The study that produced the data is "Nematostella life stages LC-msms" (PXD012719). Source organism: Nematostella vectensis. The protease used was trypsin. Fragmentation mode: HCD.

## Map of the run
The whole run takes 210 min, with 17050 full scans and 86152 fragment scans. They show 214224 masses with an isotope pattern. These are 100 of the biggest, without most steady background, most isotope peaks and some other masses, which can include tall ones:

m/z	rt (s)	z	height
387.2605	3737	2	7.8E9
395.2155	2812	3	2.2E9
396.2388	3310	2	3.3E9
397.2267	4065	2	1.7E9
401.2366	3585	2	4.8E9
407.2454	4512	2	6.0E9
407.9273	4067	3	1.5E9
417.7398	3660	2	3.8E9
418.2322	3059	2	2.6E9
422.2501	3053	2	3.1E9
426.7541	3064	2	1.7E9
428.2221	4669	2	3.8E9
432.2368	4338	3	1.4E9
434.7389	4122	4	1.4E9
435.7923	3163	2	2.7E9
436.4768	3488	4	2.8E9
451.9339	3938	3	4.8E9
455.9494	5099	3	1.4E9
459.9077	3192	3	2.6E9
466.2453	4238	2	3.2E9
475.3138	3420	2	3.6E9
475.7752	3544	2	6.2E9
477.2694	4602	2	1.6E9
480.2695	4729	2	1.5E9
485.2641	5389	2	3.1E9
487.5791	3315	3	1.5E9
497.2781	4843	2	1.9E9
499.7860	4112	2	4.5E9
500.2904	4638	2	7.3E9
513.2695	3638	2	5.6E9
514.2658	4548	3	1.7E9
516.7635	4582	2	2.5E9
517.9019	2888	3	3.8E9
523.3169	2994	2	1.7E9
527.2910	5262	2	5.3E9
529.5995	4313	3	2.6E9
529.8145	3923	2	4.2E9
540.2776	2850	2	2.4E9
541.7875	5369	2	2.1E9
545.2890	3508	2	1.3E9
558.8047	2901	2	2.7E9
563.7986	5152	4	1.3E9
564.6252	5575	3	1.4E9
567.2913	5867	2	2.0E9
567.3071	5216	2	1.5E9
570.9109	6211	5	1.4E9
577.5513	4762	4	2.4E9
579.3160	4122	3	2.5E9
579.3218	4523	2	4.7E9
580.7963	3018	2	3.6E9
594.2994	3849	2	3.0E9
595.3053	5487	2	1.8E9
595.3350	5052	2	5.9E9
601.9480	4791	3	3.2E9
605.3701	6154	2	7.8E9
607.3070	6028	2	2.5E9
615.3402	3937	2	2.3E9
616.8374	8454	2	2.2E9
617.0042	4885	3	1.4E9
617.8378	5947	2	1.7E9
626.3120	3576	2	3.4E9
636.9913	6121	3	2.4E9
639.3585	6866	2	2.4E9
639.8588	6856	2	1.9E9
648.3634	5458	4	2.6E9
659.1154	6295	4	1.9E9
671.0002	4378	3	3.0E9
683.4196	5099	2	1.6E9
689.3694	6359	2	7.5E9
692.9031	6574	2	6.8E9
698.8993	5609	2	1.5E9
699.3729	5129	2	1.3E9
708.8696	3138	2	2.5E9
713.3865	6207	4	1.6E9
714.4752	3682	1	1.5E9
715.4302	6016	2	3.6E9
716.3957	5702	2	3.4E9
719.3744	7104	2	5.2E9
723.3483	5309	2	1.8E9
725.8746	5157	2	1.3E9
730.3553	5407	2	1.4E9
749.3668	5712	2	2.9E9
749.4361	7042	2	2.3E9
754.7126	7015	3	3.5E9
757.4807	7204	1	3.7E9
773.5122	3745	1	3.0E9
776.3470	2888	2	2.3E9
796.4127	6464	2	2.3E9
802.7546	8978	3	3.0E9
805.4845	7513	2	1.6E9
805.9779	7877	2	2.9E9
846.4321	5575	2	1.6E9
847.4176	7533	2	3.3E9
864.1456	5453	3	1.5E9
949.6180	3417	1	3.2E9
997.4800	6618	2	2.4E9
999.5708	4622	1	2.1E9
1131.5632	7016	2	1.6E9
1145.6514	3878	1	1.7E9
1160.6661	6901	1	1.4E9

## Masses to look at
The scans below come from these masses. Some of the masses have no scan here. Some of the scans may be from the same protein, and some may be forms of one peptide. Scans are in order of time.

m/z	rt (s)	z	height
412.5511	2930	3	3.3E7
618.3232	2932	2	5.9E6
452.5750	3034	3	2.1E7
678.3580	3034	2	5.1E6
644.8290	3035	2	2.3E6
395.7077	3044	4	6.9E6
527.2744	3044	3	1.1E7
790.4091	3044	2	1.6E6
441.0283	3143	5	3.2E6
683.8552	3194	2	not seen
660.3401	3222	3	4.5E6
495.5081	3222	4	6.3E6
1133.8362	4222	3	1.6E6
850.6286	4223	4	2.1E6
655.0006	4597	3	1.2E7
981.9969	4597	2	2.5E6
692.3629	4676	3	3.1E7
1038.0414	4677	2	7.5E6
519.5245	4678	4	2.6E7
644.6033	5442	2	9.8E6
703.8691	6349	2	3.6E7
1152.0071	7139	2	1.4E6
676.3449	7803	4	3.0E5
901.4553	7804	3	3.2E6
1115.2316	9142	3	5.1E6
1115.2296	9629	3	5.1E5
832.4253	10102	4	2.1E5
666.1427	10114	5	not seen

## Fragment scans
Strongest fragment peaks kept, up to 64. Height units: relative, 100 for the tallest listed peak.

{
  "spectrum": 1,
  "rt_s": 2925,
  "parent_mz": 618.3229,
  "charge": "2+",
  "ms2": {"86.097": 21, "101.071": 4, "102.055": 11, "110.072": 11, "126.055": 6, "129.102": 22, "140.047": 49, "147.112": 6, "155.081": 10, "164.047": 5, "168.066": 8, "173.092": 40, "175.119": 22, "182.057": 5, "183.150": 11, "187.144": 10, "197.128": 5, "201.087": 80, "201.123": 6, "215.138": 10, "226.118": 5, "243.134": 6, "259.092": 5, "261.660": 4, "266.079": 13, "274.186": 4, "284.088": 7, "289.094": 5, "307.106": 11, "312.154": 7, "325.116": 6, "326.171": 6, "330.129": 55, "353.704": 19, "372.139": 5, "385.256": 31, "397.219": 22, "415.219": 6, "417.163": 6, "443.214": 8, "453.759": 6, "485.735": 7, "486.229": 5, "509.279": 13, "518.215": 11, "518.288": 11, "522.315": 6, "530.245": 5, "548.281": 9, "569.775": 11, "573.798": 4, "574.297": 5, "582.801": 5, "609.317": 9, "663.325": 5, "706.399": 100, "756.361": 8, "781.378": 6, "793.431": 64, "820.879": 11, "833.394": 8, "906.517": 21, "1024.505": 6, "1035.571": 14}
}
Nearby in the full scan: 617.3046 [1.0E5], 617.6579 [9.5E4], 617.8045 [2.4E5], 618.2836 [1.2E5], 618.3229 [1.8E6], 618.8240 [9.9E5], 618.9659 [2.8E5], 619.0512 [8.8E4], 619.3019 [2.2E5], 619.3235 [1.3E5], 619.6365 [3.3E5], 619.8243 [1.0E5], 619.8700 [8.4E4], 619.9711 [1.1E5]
Proposed peptide: AEELSPSHPIR
Chance of being right: 99%
Protein: 14-3-3 domain-containing protein (NEMVEDRAFT_v1g165473, A7S252)
Ions assigned: y6 (706.399) | b2 (201.087) | y7 (793.431) | b3 (330.129) | a2 (173.092) | y3 (385.256) | y7++ (397.219) | y1 (175.119) | y8 (906.517) | immonium L/I (86.097) | y6++ (353.704) | y9-H2O++ (509.279) | y9++ (518.288) | immonium H (110.072) | immonium E (102.055) | internal EL-CO (215.138) | precursor-H2O++ (609.317) | b4 (443.214) | y4 (522.315) | y8++ (453.759) | internal EL (243.134) | internal LS (201.123) | a4 (415.219) | y10++ (582.801) | b5 (530.245) | internal EE (259.092) | y10-NH3++ (574.297) | y10-H2O++ (573.798)

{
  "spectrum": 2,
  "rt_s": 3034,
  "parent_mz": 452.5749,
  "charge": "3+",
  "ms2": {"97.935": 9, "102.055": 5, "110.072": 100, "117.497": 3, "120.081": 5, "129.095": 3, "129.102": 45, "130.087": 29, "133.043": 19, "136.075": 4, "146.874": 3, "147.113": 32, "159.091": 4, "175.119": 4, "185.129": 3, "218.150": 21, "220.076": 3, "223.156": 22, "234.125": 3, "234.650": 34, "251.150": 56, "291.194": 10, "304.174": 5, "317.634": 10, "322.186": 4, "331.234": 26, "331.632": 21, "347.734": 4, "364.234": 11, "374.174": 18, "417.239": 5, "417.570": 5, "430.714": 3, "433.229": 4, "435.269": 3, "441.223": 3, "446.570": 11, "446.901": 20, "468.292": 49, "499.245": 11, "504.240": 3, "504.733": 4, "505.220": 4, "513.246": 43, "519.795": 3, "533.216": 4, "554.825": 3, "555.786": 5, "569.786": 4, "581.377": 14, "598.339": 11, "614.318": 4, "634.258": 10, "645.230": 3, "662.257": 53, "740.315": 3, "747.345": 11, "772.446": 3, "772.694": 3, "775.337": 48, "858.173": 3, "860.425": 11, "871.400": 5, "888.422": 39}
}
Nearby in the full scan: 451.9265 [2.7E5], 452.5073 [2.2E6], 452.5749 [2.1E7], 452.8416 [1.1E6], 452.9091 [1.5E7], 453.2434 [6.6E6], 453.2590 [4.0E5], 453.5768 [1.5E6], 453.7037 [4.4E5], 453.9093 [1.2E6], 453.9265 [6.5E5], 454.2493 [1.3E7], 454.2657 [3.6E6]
Proposed peptide: C[+57.0215]SREELIHLAK
Chance of being right: 99%
Protein: 14-3-3 domain-containing protein (NEMVEDRAFT_v1g165473, A7S252)
Ions assigned: immonium H (110.072) | internal IH (251.150) | b5 (662.257) | y4 (468.292) | b6 (775.337) | y1-H2O (129.102) | b8++ (513.246) | b7 (888.422) | y4++ (234.650) | y1 (147.113) | y1-NH3 (130.087) | y3 (331.234) | internal IH-CO (223.156) | y2 (218.150) | b5++ (331.632) | precursor-NH3+++ (446.901) | a1 (133.043) | y5 (581.377) | internal LIH (364.234) | a6 (747.345) | y10++ (598.339) | precursor-H2O+++ (446.570) | a7 (860.425) | a5 (634.258) | y5++ (291.194) | b7-NH3 (871.400) | immonium E (102.055) | a4 (505.220) | b4 (533.216) | b8-NH3++ (504.733) | y6++ (347.734) | internal HLA (322.186) | b9++ (569.786) | b5-NH3 (645.230) | a2 (220.076) | internal LA (185.129) | b8-H2O++ (504.240) | internal IHLA (435.269) | y9++ (554.825)

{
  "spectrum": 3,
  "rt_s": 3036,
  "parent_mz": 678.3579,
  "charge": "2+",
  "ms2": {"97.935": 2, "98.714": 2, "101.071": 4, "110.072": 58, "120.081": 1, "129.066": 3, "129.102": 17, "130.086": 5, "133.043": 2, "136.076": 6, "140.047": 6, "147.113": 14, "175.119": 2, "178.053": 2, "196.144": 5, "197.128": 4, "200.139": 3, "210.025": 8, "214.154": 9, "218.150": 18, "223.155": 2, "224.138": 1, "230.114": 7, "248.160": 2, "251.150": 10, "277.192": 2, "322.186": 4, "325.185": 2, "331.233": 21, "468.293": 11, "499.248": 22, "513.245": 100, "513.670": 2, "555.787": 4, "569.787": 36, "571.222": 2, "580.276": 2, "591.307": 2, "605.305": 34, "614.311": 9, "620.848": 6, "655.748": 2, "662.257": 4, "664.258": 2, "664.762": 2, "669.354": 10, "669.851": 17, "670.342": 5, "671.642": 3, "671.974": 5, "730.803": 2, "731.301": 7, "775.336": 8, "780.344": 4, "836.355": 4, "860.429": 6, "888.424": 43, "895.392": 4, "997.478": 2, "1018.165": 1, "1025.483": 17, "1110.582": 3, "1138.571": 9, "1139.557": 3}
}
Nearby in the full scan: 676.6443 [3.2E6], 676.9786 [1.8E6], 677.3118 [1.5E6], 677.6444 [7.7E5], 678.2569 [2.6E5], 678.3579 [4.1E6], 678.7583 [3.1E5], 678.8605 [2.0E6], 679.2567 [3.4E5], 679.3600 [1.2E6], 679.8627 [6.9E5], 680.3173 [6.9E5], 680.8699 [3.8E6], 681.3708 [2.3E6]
The same neutral mass as scan 2, at another charge and at about the same time. Shared peaks include that scan's b6, b7, b8++, b9++, y1, y2, y3 and y4.
Proposed peptide: C[+57.0215]SREELIHLAK
Chance of being right: 99%
Protein: 14-3-3 domain-containing protein (NEMVEDRAFT_v1g165473, A7S252)
Ions assigned: b8++ (513.245) | immonium H (110.072) | b7 (888.424) | b9++ (569.787) | b10++ (605.305) | y3 (331.233) | y2 (218.150) | precursor-NH3++ (669.851) | y1-H2O (129.102) | b8 (1025.483) | y1 (147.113) | y4 (468.293) | precursor-H2O++ (669.354) | internal IH (251.150) | b9 (1138.571) | b6 (775.336) | a7 (860.429) | y1-NH3 (130.086) | b5 (662.257) | internal HLA (322.186) | y2-H2O (200.139) | a1 (133.043) | internal IH-CO (223.155)

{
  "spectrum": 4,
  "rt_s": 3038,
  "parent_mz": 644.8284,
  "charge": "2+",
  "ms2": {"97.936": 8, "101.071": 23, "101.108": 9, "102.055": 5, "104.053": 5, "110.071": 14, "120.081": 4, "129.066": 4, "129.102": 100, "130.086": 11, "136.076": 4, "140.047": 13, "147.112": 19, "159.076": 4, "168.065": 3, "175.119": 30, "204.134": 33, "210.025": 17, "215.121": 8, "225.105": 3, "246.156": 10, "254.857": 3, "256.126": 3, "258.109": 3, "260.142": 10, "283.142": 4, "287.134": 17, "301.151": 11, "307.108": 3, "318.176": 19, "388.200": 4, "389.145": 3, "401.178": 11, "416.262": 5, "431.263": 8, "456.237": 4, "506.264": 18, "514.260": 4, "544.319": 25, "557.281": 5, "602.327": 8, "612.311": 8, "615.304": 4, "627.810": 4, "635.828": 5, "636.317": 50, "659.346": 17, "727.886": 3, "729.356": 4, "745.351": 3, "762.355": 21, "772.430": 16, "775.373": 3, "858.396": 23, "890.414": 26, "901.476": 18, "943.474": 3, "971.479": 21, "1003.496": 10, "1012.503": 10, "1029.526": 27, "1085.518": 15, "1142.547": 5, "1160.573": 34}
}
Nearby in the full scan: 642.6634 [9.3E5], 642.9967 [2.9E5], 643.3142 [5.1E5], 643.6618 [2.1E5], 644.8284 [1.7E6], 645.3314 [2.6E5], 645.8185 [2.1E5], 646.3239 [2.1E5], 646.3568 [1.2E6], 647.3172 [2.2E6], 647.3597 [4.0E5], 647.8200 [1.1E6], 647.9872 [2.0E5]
Proposed peptide: REDITNELNGK
Chance of being right: 99%
Protein: 14-3-3 domain-containing protein (NEMVEDRAFT_v1g165473, A7S252)
Ions assigned: y1-H2O (129.102) | precursor-NH3++ (636.317) | y2 (204.134) | b7 (858.396) | b8 (971.479) | y1 (147.112) | y3 (318.176) | b9 (1085.518) | b3 (401.178) | y1-NH3 (130.086) | y3-NH3 (301.151) | y9 (1003.496) | immonium K (101.108) | y4 (431.263) | b10 (1142.547) | precursor-H2O++ (635.828) | immonium E (102.055) | y7++ (388.200) | b5 (615.304) | b6 (729.356) | b4 (514.260)

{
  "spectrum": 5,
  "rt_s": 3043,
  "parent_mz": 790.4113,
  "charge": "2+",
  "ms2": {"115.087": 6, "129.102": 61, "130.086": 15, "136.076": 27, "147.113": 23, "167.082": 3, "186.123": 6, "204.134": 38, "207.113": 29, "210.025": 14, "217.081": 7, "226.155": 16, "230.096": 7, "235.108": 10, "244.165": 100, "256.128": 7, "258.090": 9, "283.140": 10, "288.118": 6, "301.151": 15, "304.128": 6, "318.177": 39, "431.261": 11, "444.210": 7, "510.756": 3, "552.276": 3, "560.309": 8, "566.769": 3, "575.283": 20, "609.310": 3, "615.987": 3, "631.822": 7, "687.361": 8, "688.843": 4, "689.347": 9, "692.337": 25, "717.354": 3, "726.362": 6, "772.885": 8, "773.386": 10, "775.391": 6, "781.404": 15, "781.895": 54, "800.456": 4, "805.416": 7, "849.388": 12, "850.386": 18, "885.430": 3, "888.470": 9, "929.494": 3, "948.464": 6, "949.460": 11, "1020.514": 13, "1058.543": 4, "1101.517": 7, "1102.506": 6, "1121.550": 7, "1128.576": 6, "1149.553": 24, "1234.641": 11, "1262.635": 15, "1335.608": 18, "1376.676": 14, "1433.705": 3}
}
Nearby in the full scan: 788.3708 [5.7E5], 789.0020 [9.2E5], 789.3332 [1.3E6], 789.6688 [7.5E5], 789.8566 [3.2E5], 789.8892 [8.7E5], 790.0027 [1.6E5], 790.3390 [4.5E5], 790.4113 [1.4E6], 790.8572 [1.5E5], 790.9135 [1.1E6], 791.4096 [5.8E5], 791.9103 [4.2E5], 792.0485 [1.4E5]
Compared with scan 4, this peptide measures about 291.17 Da heavier. The peaks in common include scan 4's y1, y2, y3 and y4. Moved by the same mass: scan 4's b3 to 692.337 (b5 here), b4 to 805.416 (b6 here), b6 to 1020.514 (b8 here), b7 to 1149.553 (b9 here), b8 to 1262.635 (b10 here).
Proposed peptide: KYREDITNELNGK
Chance of being right: 90%
Protein: 14-3-3 domain-containing protein (NEMVEDRAFT_v1g165473, A7S252)
Ions assigned: y1-H2O (129.102) | precursor-NH3++ (781.895) | y3 (318.177) | y2 (204.134) | immonium Y (136.076) | b5 (692.337) | b9 (1149.553) | y1 (147.113) | b9++ (575.283) | precursor-H2O++ (781.404) | y1-NH3 (130.086) | b10 (1262.635) | y3-NH3 (301.151) | b11 (1376.676) | b8 (1020.514) | y4 (431.261) | a10 (1234.641) | y8 (888.470) | y5 (560.309) | b6 (805.416) | b10++ (631.822) | internal DITN (444.210) | y7 (775.391) | y2-H2O (186.123) | y12++ (726.362) | b11++ (688.843) | y10++ (566.769) | b8++ (510.756) | b12 (1433.705) | b12++ (717.354)

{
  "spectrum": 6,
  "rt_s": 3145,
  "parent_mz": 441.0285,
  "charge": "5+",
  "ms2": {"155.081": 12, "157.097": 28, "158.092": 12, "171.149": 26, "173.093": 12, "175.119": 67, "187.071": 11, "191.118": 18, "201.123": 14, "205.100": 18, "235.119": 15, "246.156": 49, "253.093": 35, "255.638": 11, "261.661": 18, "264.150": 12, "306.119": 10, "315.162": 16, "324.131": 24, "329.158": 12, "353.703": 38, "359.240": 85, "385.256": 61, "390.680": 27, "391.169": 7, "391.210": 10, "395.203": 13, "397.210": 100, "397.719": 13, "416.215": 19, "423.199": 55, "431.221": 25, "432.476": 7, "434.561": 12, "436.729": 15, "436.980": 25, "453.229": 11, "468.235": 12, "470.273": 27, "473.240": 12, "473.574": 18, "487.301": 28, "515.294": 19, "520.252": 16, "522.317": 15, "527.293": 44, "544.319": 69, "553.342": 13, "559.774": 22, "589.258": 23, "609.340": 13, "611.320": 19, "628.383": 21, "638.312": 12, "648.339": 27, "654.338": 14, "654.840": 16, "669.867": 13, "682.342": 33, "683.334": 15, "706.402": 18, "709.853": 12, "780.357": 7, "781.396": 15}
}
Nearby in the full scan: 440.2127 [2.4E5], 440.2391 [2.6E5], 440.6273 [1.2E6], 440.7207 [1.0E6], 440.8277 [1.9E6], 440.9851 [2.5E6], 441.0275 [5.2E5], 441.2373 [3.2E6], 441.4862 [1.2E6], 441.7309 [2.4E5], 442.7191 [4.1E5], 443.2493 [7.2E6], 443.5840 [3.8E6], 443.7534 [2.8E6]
Proposed peptide: EAYKDASAKAEELSPSHPIR via the M+2 peak
Chance of being right: 85%
Competing matches: something else (15%)
Protein: 14-3-3 domain-containing protein (NEMVEDRAFT_v1g165473, A7S252)
Ions assigned: y1 (175.119) | y3 (385.256) | y6++ (353.703) | b5-H2O (589.258) | y6 (706.402) | y4++ (261.661) | y4 (522.317) | y1-NH3 (158.092) | a2 (173.093)

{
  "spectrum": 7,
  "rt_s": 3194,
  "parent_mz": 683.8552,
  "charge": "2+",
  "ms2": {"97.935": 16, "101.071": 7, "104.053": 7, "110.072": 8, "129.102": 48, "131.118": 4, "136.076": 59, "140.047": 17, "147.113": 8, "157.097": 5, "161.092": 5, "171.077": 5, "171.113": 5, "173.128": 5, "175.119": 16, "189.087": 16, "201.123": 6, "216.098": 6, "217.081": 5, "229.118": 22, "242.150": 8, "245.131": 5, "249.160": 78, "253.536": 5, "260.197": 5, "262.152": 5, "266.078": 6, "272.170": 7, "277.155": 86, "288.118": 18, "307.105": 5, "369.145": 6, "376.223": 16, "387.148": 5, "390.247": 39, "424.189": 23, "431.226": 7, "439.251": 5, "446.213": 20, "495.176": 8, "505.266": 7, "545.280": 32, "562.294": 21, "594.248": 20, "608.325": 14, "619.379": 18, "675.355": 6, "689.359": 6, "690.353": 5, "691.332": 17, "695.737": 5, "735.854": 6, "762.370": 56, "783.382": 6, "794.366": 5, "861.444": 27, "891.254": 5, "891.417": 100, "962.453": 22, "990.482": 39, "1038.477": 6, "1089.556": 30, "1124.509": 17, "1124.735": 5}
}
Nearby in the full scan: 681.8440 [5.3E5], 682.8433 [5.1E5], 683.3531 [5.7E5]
Proposed peptide: YLVEVAEGDSRK via the M+1 peak
Chance of being right: 99%
Protein: 14-3-3 domain-containing protein (NEMVEDRAFT_v1g165473, A7S252)
Ions assigned: b2 (277.155) | a2 (249.160) | immonium Y (136.076) | y7 (762.370) | y1-H2O (129.102) | y9 (990.482) | y3 (390.247) | y10++ (545.280) | y10 (1089.556) | b8 (861.444) | internal VE (229.118) | y5 (562.294) | y6 (691.332) | b3 (376.223) | y1 (147.113) | b4 (505.266) | y8++ (431.226) | internal VE-CO (201.123) | internal VA (171.113)

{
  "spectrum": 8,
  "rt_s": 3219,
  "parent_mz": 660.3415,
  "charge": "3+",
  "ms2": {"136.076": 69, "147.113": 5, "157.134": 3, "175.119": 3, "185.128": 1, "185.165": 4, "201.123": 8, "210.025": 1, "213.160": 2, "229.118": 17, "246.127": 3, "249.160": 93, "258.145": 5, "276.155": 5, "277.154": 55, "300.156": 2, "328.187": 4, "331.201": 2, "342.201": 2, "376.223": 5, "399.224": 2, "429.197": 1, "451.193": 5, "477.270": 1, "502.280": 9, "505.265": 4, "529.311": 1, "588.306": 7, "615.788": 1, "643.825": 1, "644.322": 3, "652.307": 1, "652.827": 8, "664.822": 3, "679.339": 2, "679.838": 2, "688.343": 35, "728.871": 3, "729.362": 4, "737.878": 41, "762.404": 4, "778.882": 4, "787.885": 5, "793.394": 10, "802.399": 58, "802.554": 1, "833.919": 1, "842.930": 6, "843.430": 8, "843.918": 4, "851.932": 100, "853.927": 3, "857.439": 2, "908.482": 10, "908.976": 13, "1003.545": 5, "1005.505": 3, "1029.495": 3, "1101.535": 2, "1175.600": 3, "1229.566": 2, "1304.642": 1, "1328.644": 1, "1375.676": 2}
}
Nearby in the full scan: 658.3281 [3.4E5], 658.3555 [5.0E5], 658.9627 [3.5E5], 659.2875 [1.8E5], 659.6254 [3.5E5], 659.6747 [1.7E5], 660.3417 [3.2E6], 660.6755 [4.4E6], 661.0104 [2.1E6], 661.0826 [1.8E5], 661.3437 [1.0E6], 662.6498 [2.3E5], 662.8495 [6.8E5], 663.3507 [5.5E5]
Proposed peptide: YLVEVAEGDSRKENIEK
Chance of being right: 99%
Protein: 14-3-3 domain-containing protein (NEMVEDRAFT_v1g165473, A7S252)
Ions assigned: y15++ (851.932) | a2 (249.160) | immonium Y (136.076) | y14++ (802.399) | b2 (277.154) | y13++ (737.878) | y12++ (688.343) | internal VE (229.118) | y16++ 13C (908.976) | y14-H2O++ (793.394) | y16++ (908.482) | y8++ (502.280) | internal VE-CO (201.123) | b8-H2O (843.430) | y11++ (652.827) | y10++ (588.306) | y15-H2O++ (842.930) | b3 (376.223) | y2-H2O (258.145) | y2 (276.155) | y1 (147.113) | y8 (1003.545) | internal VEV (328.187) | b4 (505.265) | y13-NH3++ (729.362) | internal LV-CO (185.165) | b15-NH3++ (843.918) | y10 (1175.600) | y13-H2O++ (728.871) | y12-H2O++ 13C (679.838) | internal LVE (342.201) | internal EVA (300.156) | y12-H2O++ (679.339) | y12 (1375.676) | internal LV (213.160) | internal VEVA (399.224) | internal EVAE (429.197) | y11 (1304.642) | a4 (477.270) | y11-H2O++ (643.825)

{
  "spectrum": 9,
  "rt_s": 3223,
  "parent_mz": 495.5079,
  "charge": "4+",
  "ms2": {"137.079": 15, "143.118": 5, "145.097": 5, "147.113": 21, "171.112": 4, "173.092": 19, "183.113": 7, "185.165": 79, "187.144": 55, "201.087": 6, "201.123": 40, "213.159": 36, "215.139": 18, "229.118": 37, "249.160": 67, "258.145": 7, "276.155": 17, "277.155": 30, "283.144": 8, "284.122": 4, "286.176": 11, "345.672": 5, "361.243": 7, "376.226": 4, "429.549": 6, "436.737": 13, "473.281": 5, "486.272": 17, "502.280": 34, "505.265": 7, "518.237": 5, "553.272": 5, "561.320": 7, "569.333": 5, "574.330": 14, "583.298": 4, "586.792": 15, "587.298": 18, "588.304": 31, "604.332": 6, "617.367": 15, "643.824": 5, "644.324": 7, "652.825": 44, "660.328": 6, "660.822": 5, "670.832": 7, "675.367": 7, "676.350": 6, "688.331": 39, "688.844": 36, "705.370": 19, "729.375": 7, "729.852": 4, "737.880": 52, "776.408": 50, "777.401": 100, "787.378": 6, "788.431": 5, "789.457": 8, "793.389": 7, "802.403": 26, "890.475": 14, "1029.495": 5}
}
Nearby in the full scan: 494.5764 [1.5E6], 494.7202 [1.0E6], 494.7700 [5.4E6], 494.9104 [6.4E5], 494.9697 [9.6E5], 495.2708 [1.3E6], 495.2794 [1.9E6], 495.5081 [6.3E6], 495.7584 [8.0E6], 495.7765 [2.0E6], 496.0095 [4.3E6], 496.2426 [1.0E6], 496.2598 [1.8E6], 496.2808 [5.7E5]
Same neutral mass as scan 8, in a different charge state and at about the same time. Shared peaks include scan 8's b4, y1, y2, y8++, y10++, y11++, y13++ and y14++.
Proposed peptide: YLVEVAEGDSRKENIEK
Chance of being right: 99%
Protein: 14-3-3 domain-containing protein (NEMVEDRAFT_v1g165473, A7S252)
Ions assigned: a2 (249.160) | y13++ (737.880) | y11++ (652.825) | y8++ (502.280) | y10++ (588.304) | b2 (277.155) | y14++ (802.403) | y1 (147.113) | y2 (276.155) | y2-H2O (258.145) | y14-H2O++ (793.389) | b4 (505.265) | y13-NH3++ (729.375) | b6 (675.367) | y11-H2O++ 13C (644.324) | b5 (604.332) | b14-NH3++ (787.378) | y11-H2O++ (643.824) | b3 (376.226)

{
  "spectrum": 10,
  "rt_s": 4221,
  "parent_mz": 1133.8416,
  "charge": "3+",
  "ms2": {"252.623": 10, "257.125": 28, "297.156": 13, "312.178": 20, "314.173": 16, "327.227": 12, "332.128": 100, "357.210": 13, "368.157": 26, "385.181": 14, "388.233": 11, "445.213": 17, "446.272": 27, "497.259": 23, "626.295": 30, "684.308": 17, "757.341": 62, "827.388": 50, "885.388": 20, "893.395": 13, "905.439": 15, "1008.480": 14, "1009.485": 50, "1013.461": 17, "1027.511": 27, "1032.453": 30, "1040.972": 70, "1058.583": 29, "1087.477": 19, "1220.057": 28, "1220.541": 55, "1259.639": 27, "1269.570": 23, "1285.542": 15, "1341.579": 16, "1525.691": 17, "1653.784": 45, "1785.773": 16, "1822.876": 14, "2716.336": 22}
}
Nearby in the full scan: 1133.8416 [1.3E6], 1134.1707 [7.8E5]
Proposed peptide: MAELQQQMGGQDPAQMQQQQQQQMENAHR via the M+2 peak
Chance of being right: 75%
Competing matches: MAELQQQMGGQ[+0.9840]DPAQMQQQQQQQMENAHR via the M+1 peak (5%); something else (20%)
Protein: Programmed cell death protein 5 (NEMVEDRAFT_v1g165764, A7S2W2)
Ions assigned under the best match: b3 (332.128) | y17++ (1040.972) | y6 (757.341) | y13++ (827.388) | y5 (626.295) | y17-NH3++ (1032.453) | internal QQ (257.125) | y10 (1269.570) | y4 (497.259) | y7 (885.388) | y2 (312.178) | y8 (1013.461) | y12 (1525.691) | b4 (445.213) | b6-NH3 (684.308) | internal AEL (314.173) | internal QQQ (385.181) | internal PAQ (297.156)

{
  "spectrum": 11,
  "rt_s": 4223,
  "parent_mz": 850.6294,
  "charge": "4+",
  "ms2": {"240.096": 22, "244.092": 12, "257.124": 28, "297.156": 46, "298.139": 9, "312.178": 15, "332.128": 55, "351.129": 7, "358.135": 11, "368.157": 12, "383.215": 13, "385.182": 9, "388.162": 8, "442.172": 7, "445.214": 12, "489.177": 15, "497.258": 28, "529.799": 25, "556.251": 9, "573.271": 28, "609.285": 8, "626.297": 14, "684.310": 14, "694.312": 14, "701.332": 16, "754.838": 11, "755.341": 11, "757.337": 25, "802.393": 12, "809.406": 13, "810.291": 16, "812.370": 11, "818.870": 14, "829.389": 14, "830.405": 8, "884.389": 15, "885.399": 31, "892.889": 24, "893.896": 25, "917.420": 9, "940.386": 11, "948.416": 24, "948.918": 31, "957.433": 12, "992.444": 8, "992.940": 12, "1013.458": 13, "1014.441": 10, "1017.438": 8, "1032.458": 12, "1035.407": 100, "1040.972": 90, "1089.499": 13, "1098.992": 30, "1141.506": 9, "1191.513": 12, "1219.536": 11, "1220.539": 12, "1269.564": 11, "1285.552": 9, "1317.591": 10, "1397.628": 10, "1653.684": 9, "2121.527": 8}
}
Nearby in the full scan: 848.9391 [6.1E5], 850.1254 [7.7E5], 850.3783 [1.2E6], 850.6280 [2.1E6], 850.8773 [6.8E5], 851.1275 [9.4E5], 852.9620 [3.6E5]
Proposed peptide: MAELQQQMGGQDPAQMQQQQQQQMENAHR via the M+2 peak
Chance of being right: 95%
Protein: Programmed cell death protein 5 (NEMVEDRAFT_v1g165764, A7S2W2)
Ions assigned: y17++ (1040.972) | b3 (332.128) | internal PAQ (297.156) | y7 (885.399) | y15-NH3++ 13C (948.918) | internal QQ (257.124) | b5 (573.271) | y4 (497.258) | y6 (757.337) | y14++ (892.889) | y15-NH3++ (948.416) | b6 (701.332) | y2 (312.178) | y14-NH3++ (884.389) | y17+++ (694.312) | b7 (829.389) | b6-NH3 (684.310) | y5 (626.297) | y13-NH3++ (818.870) | y28+++ (1089.499) | y8 (1013.458) | y3 (383.215) | y16++ 13C (992.940) | y17-NH3++ (1032.458) | b4 (445.214) | internal QD (244.092) | internal GGQD (358.135) | y10 (1269.564) | y12-NH3++ 13C (755.341) | y21++ (1219.536) | b7-NH3 (812.370) | y12-NH3++ (754.838) | y11 (1397.628) | b5-NH3 (556.251) | y9 (1141.506) | internal QQQ (385.182) | b9 (1017.438) | internal QQM (388.162) | y16++ (992.444) | y5-NH3 (609.285)

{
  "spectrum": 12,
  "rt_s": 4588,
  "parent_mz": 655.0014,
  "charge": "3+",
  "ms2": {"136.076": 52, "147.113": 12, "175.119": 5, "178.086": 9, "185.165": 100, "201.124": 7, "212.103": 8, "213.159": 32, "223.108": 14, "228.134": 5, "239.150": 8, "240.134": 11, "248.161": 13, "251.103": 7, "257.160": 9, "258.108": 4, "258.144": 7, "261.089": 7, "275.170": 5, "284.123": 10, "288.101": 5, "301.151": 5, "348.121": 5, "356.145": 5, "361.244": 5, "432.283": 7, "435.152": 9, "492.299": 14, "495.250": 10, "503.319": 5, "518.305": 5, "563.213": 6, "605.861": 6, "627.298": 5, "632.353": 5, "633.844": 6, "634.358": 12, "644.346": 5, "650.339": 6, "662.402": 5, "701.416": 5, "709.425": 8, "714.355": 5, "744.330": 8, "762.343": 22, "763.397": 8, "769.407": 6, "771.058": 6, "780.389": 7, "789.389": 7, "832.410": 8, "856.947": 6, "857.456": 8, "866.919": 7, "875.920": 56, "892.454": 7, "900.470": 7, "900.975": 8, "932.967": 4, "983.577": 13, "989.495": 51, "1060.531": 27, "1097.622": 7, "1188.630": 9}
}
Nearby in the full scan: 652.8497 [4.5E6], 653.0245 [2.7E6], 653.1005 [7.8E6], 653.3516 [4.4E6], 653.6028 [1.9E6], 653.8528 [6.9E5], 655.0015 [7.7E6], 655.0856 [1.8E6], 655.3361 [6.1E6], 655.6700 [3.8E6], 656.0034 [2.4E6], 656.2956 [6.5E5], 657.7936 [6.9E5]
Proposed peptide: VISSMEQKAPEEMAALTK
Chance of being right: 99%
Protein: 14-3-3 domain-containing protein (NEMVEDRAFT_v1g165473, A7S252)
Ions assigned: a2 (185.165) | y16++ (875.920) | y9 (989.495) | b2 (213.159) | y10 (1060.531) | y2 (248.161) | y1 (147.113) | y6 (634.358) | y9++ (495.250) | y11 (1188.630) | internal QK (257.160) | internal SSME (435.152) | y15++ (832.410) | y7 (763.397) | internal ME (261.089) | y8 (892.454) | y16-H2O++ (866.919) | internal IS (201.124) | y4 (432.283) | y12-NH3++ (650.339) | y13-H2O++ (714.355) | y5 (503.319) | y3 (361.244) | internal PEE (356.145) | internal SME (348.121) | internal EQ (258.108)

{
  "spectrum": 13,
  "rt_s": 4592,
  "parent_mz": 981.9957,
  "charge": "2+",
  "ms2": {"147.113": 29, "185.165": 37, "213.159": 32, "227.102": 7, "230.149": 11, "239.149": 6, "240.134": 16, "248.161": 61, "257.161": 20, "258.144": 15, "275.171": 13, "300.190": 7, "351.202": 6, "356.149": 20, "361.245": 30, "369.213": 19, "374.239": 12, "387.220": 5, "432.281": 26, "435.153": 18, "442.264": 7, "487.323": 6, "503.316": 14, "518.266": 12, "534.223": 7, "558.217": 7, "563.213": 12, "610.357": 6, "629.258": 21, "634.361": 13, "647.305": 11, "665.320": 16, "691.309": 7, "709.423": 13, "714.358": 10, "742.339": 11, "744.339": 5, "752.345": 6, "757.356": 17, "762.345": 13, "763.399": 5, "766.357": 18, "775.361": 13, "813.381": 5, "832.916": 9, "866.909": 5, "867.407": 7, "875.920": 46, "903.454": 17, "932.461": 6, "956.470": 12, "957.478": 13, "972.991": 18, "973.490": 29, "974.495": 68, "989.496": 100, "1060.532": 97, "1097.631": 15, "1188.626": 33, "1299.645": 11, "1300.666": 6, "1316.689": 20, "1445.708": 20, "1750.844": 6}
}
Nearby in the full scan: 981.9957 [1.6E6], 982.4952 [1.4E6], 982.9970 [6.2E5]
Same neutral mass as scan 12, at another charge and at about the same time. The peaks in common include scan 12's y4, y5, y6, y7, y9, y10, y11 and y16++.
Proposed peptide: VISSMEQKAPEEMAALTK
Chance of being right: 99%
Protein: 14-3-3 domain-containing protein (NEMVEDRAFT_v1g165473, A7S252)
Ions assigned: y9 (989.496) | y10 (1060.532) | b9 (974.495) | y2 (248.161) | y16++ (875.920) | a2 (185.165) | y11 (1188.626) | b2 (213.159) | y3 (361.245) | y1 (147.113) | precursor-NH3++ (973.490) | y4 (432.281) | internal PEEMAA (629.258) | y13 (1445.708) | internal QK (257.161) | y12 (1316.689) | b4-H2O (369.213) | b14++ (766.357) | precursor-H2O++ (972.991) | internal SSME (435.153) | b8 (903.454) | b7-H2O (757.356) | b12++ (665.320) | y5 (503.316) | b9-NH3 (957.478) | b7 (775.361) | y6 (634.361) | b5 (518.266) | y12-NH3 (1299.645) | b6 (647.305) | y2-H2O (230.149) | y13-H2O++ (714.358) | internal PE (227.102) | b3 (300.190) | y16-NH3++ (867.407) | y16 (1750.844) | y17++ (932.461) | b4 (387.220) | y16-H2O++ (866.909) | y7 (763.399)

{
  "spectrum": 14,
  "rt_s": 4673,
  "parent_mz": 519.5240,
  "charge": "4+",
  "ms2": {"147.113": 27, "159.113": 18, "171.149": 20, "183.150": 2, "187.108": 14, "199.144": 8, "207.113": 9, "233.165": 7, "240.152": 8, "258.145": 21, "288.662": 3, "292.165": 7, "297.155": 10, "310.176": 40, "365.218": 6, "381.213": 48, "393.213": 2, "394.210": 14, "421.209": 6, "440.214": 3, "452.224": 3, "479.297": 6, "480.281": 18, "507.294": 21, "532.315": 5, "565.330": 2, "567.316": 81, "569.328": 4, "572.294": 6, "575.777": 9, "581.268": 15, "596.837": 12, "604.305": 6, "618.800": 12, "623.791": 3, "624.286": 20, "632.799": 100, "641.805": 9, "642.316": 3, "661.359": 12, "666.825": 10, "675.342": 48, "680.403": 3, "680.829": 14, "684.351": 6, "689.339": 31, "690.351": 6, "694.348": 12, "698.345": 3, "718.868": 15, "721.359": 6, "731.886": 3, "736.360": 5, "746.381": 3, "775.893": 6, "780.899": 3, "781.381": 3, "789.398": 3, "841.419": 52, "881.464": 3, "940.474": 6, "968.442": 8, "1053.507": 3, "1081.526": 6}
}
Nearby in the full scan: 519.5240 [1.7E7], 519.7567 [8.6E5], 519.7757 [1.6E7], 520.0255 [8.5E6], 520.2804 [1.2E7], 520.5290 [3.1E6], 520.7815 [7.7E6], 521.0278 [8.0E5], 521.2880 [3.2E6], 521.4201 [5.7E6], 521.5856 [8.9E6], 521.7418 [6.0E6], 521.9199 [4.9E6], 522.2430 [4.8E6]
Proposed peptide: EGKPLNDEERNLLSVAYK
Chance of being right: 99%
Protein: 14-3-3 domain-containing protein (NEMVEDRAFT_v1g165473, A7S252)
Ions assigned: b11-H2O++ (632.799) | y5 (567.316) | y3 (381.213) | y2 (310.176) | b12-H2O++ (689.339) | y1 (147.113) | b5-H2O (507.294) | internal SVA (258.145) | internal SV-CO (159.113) | y4 (480.281) | y12++ (718.868) | internal SV (187.108) | b4-H2O (394.210) | y10++ (596.837) | y11++ (661.359) | b3-H2O (297.155) | b10-H2O++ (575.777) | b11++ (641.805) | y2-H2O (292.165) | y13++ (775.893) | internal SVAY (421.209) | y9++ (532.315) | b7-H2O (736.360) | b13-NH3++ (746.381) | b12++ (698.345) | internal PLND (440.214) | y6 (680.403) | b14-H2O++ (789.398)

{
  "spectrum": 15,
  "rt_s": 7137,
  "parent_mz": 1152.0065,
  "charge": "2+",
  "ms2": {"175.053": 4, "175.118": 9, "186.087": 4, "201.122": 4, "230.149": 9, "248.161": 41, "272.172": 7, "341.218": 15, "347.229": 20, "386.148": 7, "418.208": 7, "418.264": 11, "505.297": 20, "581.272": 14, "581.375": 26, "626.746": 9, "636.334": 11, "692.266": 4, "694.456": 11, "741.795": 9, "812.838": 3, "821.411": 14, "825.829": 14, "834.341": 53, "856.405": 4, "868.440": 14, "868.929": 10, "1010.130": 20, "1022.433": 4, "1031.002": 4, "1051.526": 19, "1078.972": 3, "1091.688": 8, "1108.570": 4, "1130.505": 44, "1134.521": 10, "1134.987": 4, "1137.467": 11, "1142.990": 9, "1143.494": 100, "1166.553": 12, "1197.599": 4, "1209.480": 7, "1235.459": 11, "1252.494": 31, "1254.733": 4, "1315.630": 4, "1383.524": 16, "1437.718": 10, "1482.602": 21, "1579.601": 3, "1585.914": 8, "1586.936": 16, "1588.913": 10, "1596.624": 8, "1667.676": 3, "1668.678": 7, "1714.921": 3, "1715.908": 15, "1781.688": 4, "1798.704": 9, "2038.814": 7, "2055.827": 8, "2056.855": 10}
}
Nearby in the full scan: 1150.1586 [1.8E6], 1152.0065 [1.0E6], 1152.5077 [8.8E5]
Proposed peptide: [+43.0058]-MAEQAERYDDMVNAMSAVTK
Chance of being right: 35%
Competing matches: something else (65%)
Protein: 14-3-3 domain-containing protein (NEMVEDRAFT_v1g165473, A7S252), if the peptide is right
Ions assigned: precursor-NH3++ (1143.494) | b14++ (834.341) | y2 (248.161) | b10 (1252.494) | b12 (1482.602) | y3 (347.229) | y5 (505.297) | y10 (1051.526) | b11 (1383.524) | y8 (821.411) | b14-NH3++ (825.829) | y11 (1166.553) | y6 (636.334) | b9 (1137.467) | b10-NH3 (1235.459) | y4 (418.264) | b15 (1798.704) | y2-H2O (230.149) | precursor-H2O++ (1142.990) | b12++ (741.795) | b10++ (626.746) | b13 (1596.624) | b18 (2055.827) | b18-NH3 (2038.814) | y15-H2O++ (856.405) | b11++ (692.266) | internal VT (201.122) | b8 (1022.433) | b1 (175.053) | b15-NH3 (1781.688) | internal NA (186.087) | b14 (1667.676) | b13-NH3 (1579.601) | b19++ (1078.972)

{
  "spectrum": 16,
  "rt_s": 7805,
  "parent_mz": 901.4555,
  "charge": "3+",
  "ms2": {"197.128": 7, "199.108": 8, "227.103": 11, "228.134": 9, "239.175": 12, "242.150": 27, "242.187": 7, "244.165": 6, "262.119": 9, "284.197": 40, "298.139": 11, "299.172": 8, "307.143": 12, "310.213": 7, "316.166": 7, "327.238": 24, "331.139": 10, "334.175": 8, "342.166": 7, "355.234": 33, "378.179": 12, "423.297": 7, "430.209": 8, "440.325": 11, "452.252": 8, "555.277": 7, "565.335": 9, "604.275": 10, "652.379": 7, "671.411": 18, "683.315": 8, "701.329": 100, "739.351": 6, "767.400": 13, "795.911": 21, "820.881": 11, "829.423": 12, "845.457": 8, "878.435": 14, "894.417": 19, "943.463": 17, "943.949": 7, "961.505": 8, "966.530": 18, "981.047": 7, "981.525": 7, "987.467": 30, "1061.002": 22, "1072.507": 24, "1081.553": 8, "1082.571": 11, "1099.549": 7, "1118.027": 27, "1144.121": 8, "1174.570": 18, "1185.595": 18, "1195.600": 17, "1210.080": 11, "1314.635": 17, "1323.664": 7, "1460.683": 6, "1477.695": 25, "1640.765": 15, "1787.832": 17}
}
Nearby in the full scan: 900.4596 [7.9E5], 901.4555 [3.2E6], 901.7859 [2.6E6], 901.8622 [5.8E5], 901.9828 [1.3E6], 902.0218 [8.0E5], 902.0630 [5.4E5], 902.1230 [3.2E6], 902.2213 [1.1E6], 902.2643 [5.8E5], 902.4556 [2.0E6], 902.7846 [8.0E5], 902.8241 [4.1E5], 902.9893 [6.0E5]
Proposed peptide: LGLALNFSVFYYEIENKPPEAC[+57.0215]K
Chance of being right: 99%
Protein: 14-3-3 domain-containing protein (NEMVEDRAFT_v1g165473, A7S252)
Ions assigned: y6 (701.329) | b3 (284.197) | b4 (355.234) | y16++ (987.467) | internal GLA (242.150) | y18++ (1118.027) | y12 (1477.695) | y9 (1072.507) | a4 (327.238) | y17++ (1061.002) | y14++ (894.417) | y19++ (1174.570) | y10 (1185.595) | y14 (1787.832) | y8 (943.463) | y11 (1314.635) | y13 (1640.765) | y3 (378.179) | y2 (307.143) | y7 (829.423) | internal PEA (298.139) | y20++ (1210.080) | internal PE (227.103) | y13++ (820.881) | y5 (604.275) | internal LN (228.134) | b6-NH3 (565.335) | internal NF (262.119) | internal FSV (334.175) | internal KPPE (452.252) | internal ALN (299.172) | internal PE-CO (199.108) | y6-H2O (683.315) | y15++ (943.949) | internal FSV-H2O (316.166) | y6-H2O++ (342.166) | y12++ (739.351) | y12-NH3 (1460.683)

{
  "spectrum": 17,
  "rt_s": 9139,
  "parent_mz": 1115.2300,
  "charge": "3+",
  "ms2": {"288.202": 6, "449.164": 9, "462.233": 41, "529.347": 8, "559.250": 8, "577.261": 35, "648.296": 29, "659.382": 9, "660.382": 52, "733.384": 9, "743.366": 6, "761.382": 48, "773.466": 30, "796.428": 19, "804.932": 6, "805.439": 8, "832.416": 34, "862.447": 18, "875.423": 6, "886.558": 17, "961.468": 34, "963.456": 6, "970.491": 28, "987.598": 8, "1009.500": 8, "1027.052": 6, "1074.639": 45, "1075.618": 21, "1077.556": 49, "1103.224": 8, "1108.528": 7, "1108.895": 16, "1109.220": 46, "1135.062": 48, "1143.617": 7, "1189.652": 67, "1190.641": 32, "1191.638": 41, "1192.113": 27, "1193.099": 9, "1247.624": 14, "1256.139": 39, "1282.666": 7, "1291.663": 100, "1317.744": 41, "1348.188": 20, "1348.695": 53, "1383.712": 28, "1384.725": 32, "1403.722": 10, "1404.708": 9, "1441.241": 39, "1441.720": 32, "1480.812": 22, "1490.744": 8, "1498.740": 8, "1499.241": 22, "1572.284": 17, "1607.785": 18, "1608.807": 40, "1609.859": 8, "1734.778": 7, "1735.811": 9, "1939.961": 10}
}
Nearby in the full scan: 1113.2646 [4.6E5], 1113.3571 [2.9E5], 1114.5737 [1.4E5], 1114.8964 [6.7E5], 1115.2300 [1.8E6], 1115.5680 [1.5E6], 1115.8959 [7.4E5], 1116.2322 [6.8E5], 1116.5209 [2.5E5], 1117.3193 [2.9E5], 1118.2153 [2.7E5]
Proposed peptide: EAFDDAIAVLDN[+0.9840]LKDESYKDSTLIM[+15.9949]QLLR
Chance of being right: 45%
Competing matches: EAFDDAIAVLDNLKDESYKDSTLIM[+15.9949]Q[+0.9840]LLR (15%); something else (40%)
Protein: 14-3-3 domain-containing protein (NEMVEDRAFT_v1g165473, A7S252), if the peptide is right
Ions assigned under the best match: y22++ (1291.663) | y23++ 13C (1348.695) | precursor-H2O+++ (1109.220) | y25++ (1441.241) | y21++ (1256.139) | y24++ (1383.712) | y26++ 13C (1499.241) | y23++ (1348.188) | y28++ (1607.785) | y27++ (1572.284) | y21-NH3++ (1247.624) | internal AFDD (449.164) | y4 (529.347) | y26++ (1498.740) | y22-H2O++ (1282.666) | y2 (288.202)

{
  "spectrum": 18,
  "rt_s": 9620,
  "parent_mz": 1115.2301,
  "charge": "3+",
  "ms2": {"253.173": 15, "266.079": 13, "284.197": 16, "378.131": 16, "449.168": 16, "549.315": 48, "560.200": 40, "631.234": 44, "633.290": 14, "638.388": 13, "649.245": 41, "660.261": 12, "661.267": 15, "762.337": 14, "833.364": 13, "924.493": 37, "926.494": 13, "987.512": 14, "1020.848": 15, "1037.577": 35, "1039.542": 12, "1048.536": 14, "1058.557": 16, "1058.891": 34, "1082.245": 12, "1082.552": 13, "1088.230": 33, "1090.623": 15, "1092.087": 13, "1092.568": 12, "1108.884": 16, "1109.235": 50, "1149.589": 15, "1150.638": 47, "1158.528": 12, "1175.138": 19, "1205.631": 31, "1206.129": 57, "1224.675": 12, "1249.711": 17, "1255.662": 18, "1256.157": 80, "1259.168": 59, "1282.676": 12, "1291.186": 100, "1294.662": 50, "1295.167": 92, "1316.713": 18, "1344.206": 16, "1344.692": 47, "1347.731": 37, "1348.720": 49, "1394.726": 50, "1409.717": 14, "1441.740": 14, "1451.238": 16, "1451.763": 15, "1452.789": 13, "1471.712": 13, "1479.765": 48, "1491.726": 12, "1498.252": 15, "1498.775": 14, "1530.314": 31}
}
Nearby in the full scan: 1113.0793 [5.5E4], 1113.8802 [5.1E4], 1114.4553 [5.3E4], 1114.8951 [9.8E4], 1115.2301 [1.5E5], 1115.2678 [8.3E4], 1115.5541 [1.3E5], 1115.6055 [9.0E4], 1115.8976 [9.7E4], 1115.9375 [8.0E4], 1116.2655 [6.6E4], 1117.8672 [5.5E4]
Proposed peptide: EAFDDAIAVLDNLKDESYKDSTLIM[+15.9949]QLLR via the M+1 peak
Chance of being right: 90%
Protein: 14-3-3 domain-containing protein (NEMVEDRAFT_v1g165473, A7S252)
Ions assigned: y22++ (1291.186) | y21++ 13C (1256.157) | y20++ (1206.129) | precursor-NH3+++ (1109.235) | y12-NH3 (1479.765) | b6-H2O (631.234) | b6 (649.245) | b5-H2O (560.200) | y23++ (1347.731) | y21++ (1255.662) | y11-NH3 (1316.713) | internal FDD (378.131) | internal IAV (284.197) | precursor-H2O+++ (1108.884) | internal AFDD (449.168) | y9 (1090.623) | y19++ (1149.589) | y26++ (1498.252) | b7 (762.337) | y18++ (1092.087) | b8 (833.364) | b26++ (1471.712) | y22-NH3++ (1282.676)

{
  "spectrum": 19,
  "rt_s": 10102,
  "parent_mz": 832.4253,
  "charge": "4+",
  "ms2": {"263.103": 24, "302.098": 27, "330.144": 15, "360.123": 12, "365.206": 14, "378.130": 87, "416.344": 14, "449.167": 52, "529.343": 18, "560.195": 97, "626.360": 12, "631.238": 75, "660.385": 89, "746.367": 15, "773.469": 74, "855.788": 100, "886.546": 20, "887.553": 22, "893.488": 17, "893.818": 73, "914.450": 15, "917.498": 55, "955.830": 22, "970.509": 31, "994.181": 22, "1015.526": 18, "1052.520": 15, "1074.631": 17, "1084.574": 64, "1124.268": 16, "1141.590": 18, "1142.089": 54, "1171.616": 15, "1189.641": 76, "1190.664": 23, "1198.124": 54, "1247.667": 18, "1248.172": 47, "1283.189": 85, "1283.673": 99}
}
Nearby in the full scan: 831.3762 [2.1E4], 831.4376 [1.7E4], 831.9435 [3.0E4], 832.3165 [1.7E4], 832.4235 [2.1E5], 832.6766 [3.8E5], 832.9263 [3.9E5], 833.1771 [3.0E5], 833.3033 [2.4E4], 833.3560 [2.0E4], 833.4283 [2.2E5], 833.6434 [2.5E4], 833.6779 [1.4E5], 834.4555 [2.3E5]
Proposed peptide: EAFDDAIAVLDNLKDESYKDSTLIMQLLR
Chance of being right: 90%
Protein: 14-3-3 domain-containing protein (NEMVEDRAFT_v1g165473, A7S252)
Ions assigned: y22+++ (855.788) | b5-H2O (560.195) | y5 (660.385) | internal FDD (378.130) | y22++ (1283.189) | y10 (1189.641) | b6-H2O (631.238) | y6 (773.469) | y20++ (1198.124) | internal AFDD (449.167) | y21++ 13C (1248.172) | y16++ (970.509) | internal DDA (302.098) | internal FD (263.103) | y7 13C (887.553) | y7 (886.546) | y19++ (1141.590) | y4 (529.343) | y21++ (1247.667) | y23+++ (893.488) | y9 (1074.631) | b3-H2O (330.144)

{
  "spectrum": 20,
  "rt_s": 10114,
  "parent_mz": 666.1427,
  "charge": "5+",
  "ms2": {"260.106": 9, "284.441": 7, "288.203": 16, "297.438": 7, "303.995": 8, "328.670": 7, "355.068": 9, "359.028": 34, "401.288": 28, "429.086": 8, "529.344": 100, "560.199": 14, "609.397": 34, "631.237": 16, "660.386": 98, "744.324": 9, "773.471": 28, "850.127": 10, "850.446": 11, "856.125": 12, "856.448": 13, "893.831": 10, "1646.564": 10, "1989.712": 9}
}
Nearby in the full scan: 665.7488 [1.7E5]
The same neutral mass as scan 19, at another charge and at about the same time. Shared peaks include that scan's y4, y5 and y6.
Proposed peptide: EAFDDAIAVLDNLKDESYKDSTLIMQLLR
Chance of being right: 60%
Competing matches: something else (40%)
Protein: 14-3-3 domain-containing protein (NEMVEDRAFT_v1g165473, A7S252), if the peptide is right
Ions assigned: y4 (529.344) | y5 (660.386) | y3 (401.288) | y6 (773.471) | b6-H2O (631.237) | y2 (288.203) | b5-H2O (560.199) | b7-H2O (744.324) | internal MQ (260.106)

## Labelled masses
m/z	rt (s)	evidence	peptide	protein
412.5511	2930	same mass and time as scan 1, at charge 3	AEELSPSHPIR	14-3-3 domain-containing protein (A7S252)
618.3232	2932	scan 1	AEELSPSHPIR	14-3-3 domain-containing protein (A7S252)
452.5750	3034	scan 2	C[+57.0215]SREELIHLAK	14-3-3 domain-containing protein (A7S252)
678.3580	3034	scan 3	C[+57.0215]SREELIHLAK	14-3-3 domain-containing protein (A7S252)
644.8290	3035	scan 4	REDITNELNGK	14-3-3 domain-containing protein (A7S252)
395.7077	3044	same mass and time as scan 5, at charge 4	KYREDITNELNGK	14-3-3 domain-containing protein (A7S252)
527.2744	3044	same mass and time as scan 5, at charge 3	KYREDITNELNGK	14-3-3 domain-containing protein (A7S252)
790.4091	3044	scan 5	KYREDITNELNGK	14-3-3 domain-containing protein (A7S252)
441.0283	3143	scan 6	EAYKDASAKAEELSPSHPIR via the M+2 peak	14-3-3 domain-containing protein (A7S252)
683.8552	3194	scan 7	YLVEVAEGDSRK via the M+1 peak	14-3-3 domain-containing protein (A7S252)
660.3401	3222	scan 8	YLVEVAEGDSRKENIEK	14-3-3 domain-containing protein (A7S252)
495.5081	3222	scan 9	YLVEVAEGDSRKENIEK	14-3-3 domain-containing protein (A7S252)
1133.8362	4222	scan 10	MAELQQQMGGQDPAQMQQQQQQQMENAHR via the M+2 peak (uncertain)	Programmed cell death protein 5 (A7S2W2)
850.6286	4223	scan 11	MAELQQQMGGQDPAQMQQQQQQQMENAHR via the M+2 peak	Programmed cell death protein 5 (A7S2W2)
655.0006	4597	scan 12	VISSMEQKAPEEMAALTK	14-3-3 domain-containing protein (A7S252)
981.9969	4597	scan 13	VISSMEQKAPEEMAALTK	14-3-3 domain-containing protein (A7S252)
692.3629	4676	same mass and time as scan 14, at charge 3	EGKPLNDEERNLLSVAYK	14-3-3 domain-containing protein (A7S252)
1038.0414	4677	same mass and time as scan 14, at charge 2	EGKPLNDEERNLLSVAYK	14-3-3 domain-containing protein (A7S252)
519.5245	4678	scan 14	EGKPLNDEERNLLSVAYK	14-3-3 domain-containing protein (A7S252)
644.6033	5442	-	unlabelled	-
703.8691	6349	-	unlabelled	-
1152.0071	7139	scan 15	[+43.0058]-MAEQAERYDDMVNAMSAVTK (only a guess)	14-3-3 domain-containing protein (A7S252), if the peptide is right
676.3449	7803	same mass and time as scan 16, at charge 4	LGLALNFSVFYYEIENKPPEAC[+57.0215]K	14-3-3 domain-containing protein (A7S252)
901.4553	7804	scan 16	LGLALNFSVFYYEIENKPPEAC[+57.0215]K	14-3-3 domain-containing protein (A7S252)
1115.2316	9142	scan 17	EAFDDAIAVLDN[+0.9840]LKDESYKDSTLIM[+15.9949]QLLR (only a guess)	14-3-3 domain-containing protein (A7S252), if the peptide is right
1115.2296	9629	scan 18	EAFDDAIAVLDNLKDESYKDSTLIM[+15.9949]QLLR via the M+1 peak	14-3-3 domain-containing protein (A7S252)
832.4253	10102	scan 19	EAFDDAIAVLDNLKDESYKDSTLIMQLLR	14-3-3 domain-containing protein (A7S252)
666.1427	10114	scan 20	EAFDDAIAVLDNLKDESYKDSTLIMQLLR (uncertain)	14-3-3 domain-containing protein (A7S252), if the peptide is right

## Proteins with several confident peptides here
- Scans 1, 2, 3, 4, 5, 6, 7, 8, 9, 12, 13, 14, 16, 18 and 19: 11 peptides of 14-3-3 domain-containing protein (NEMVEDRAFT_v1g165473, A7S252). These scans cover residues 9-19, 40-57, 69-99, 137-153, 156-198 and 202-230 of its 248 residues. Scans 15, 17 and 20 may belong here too.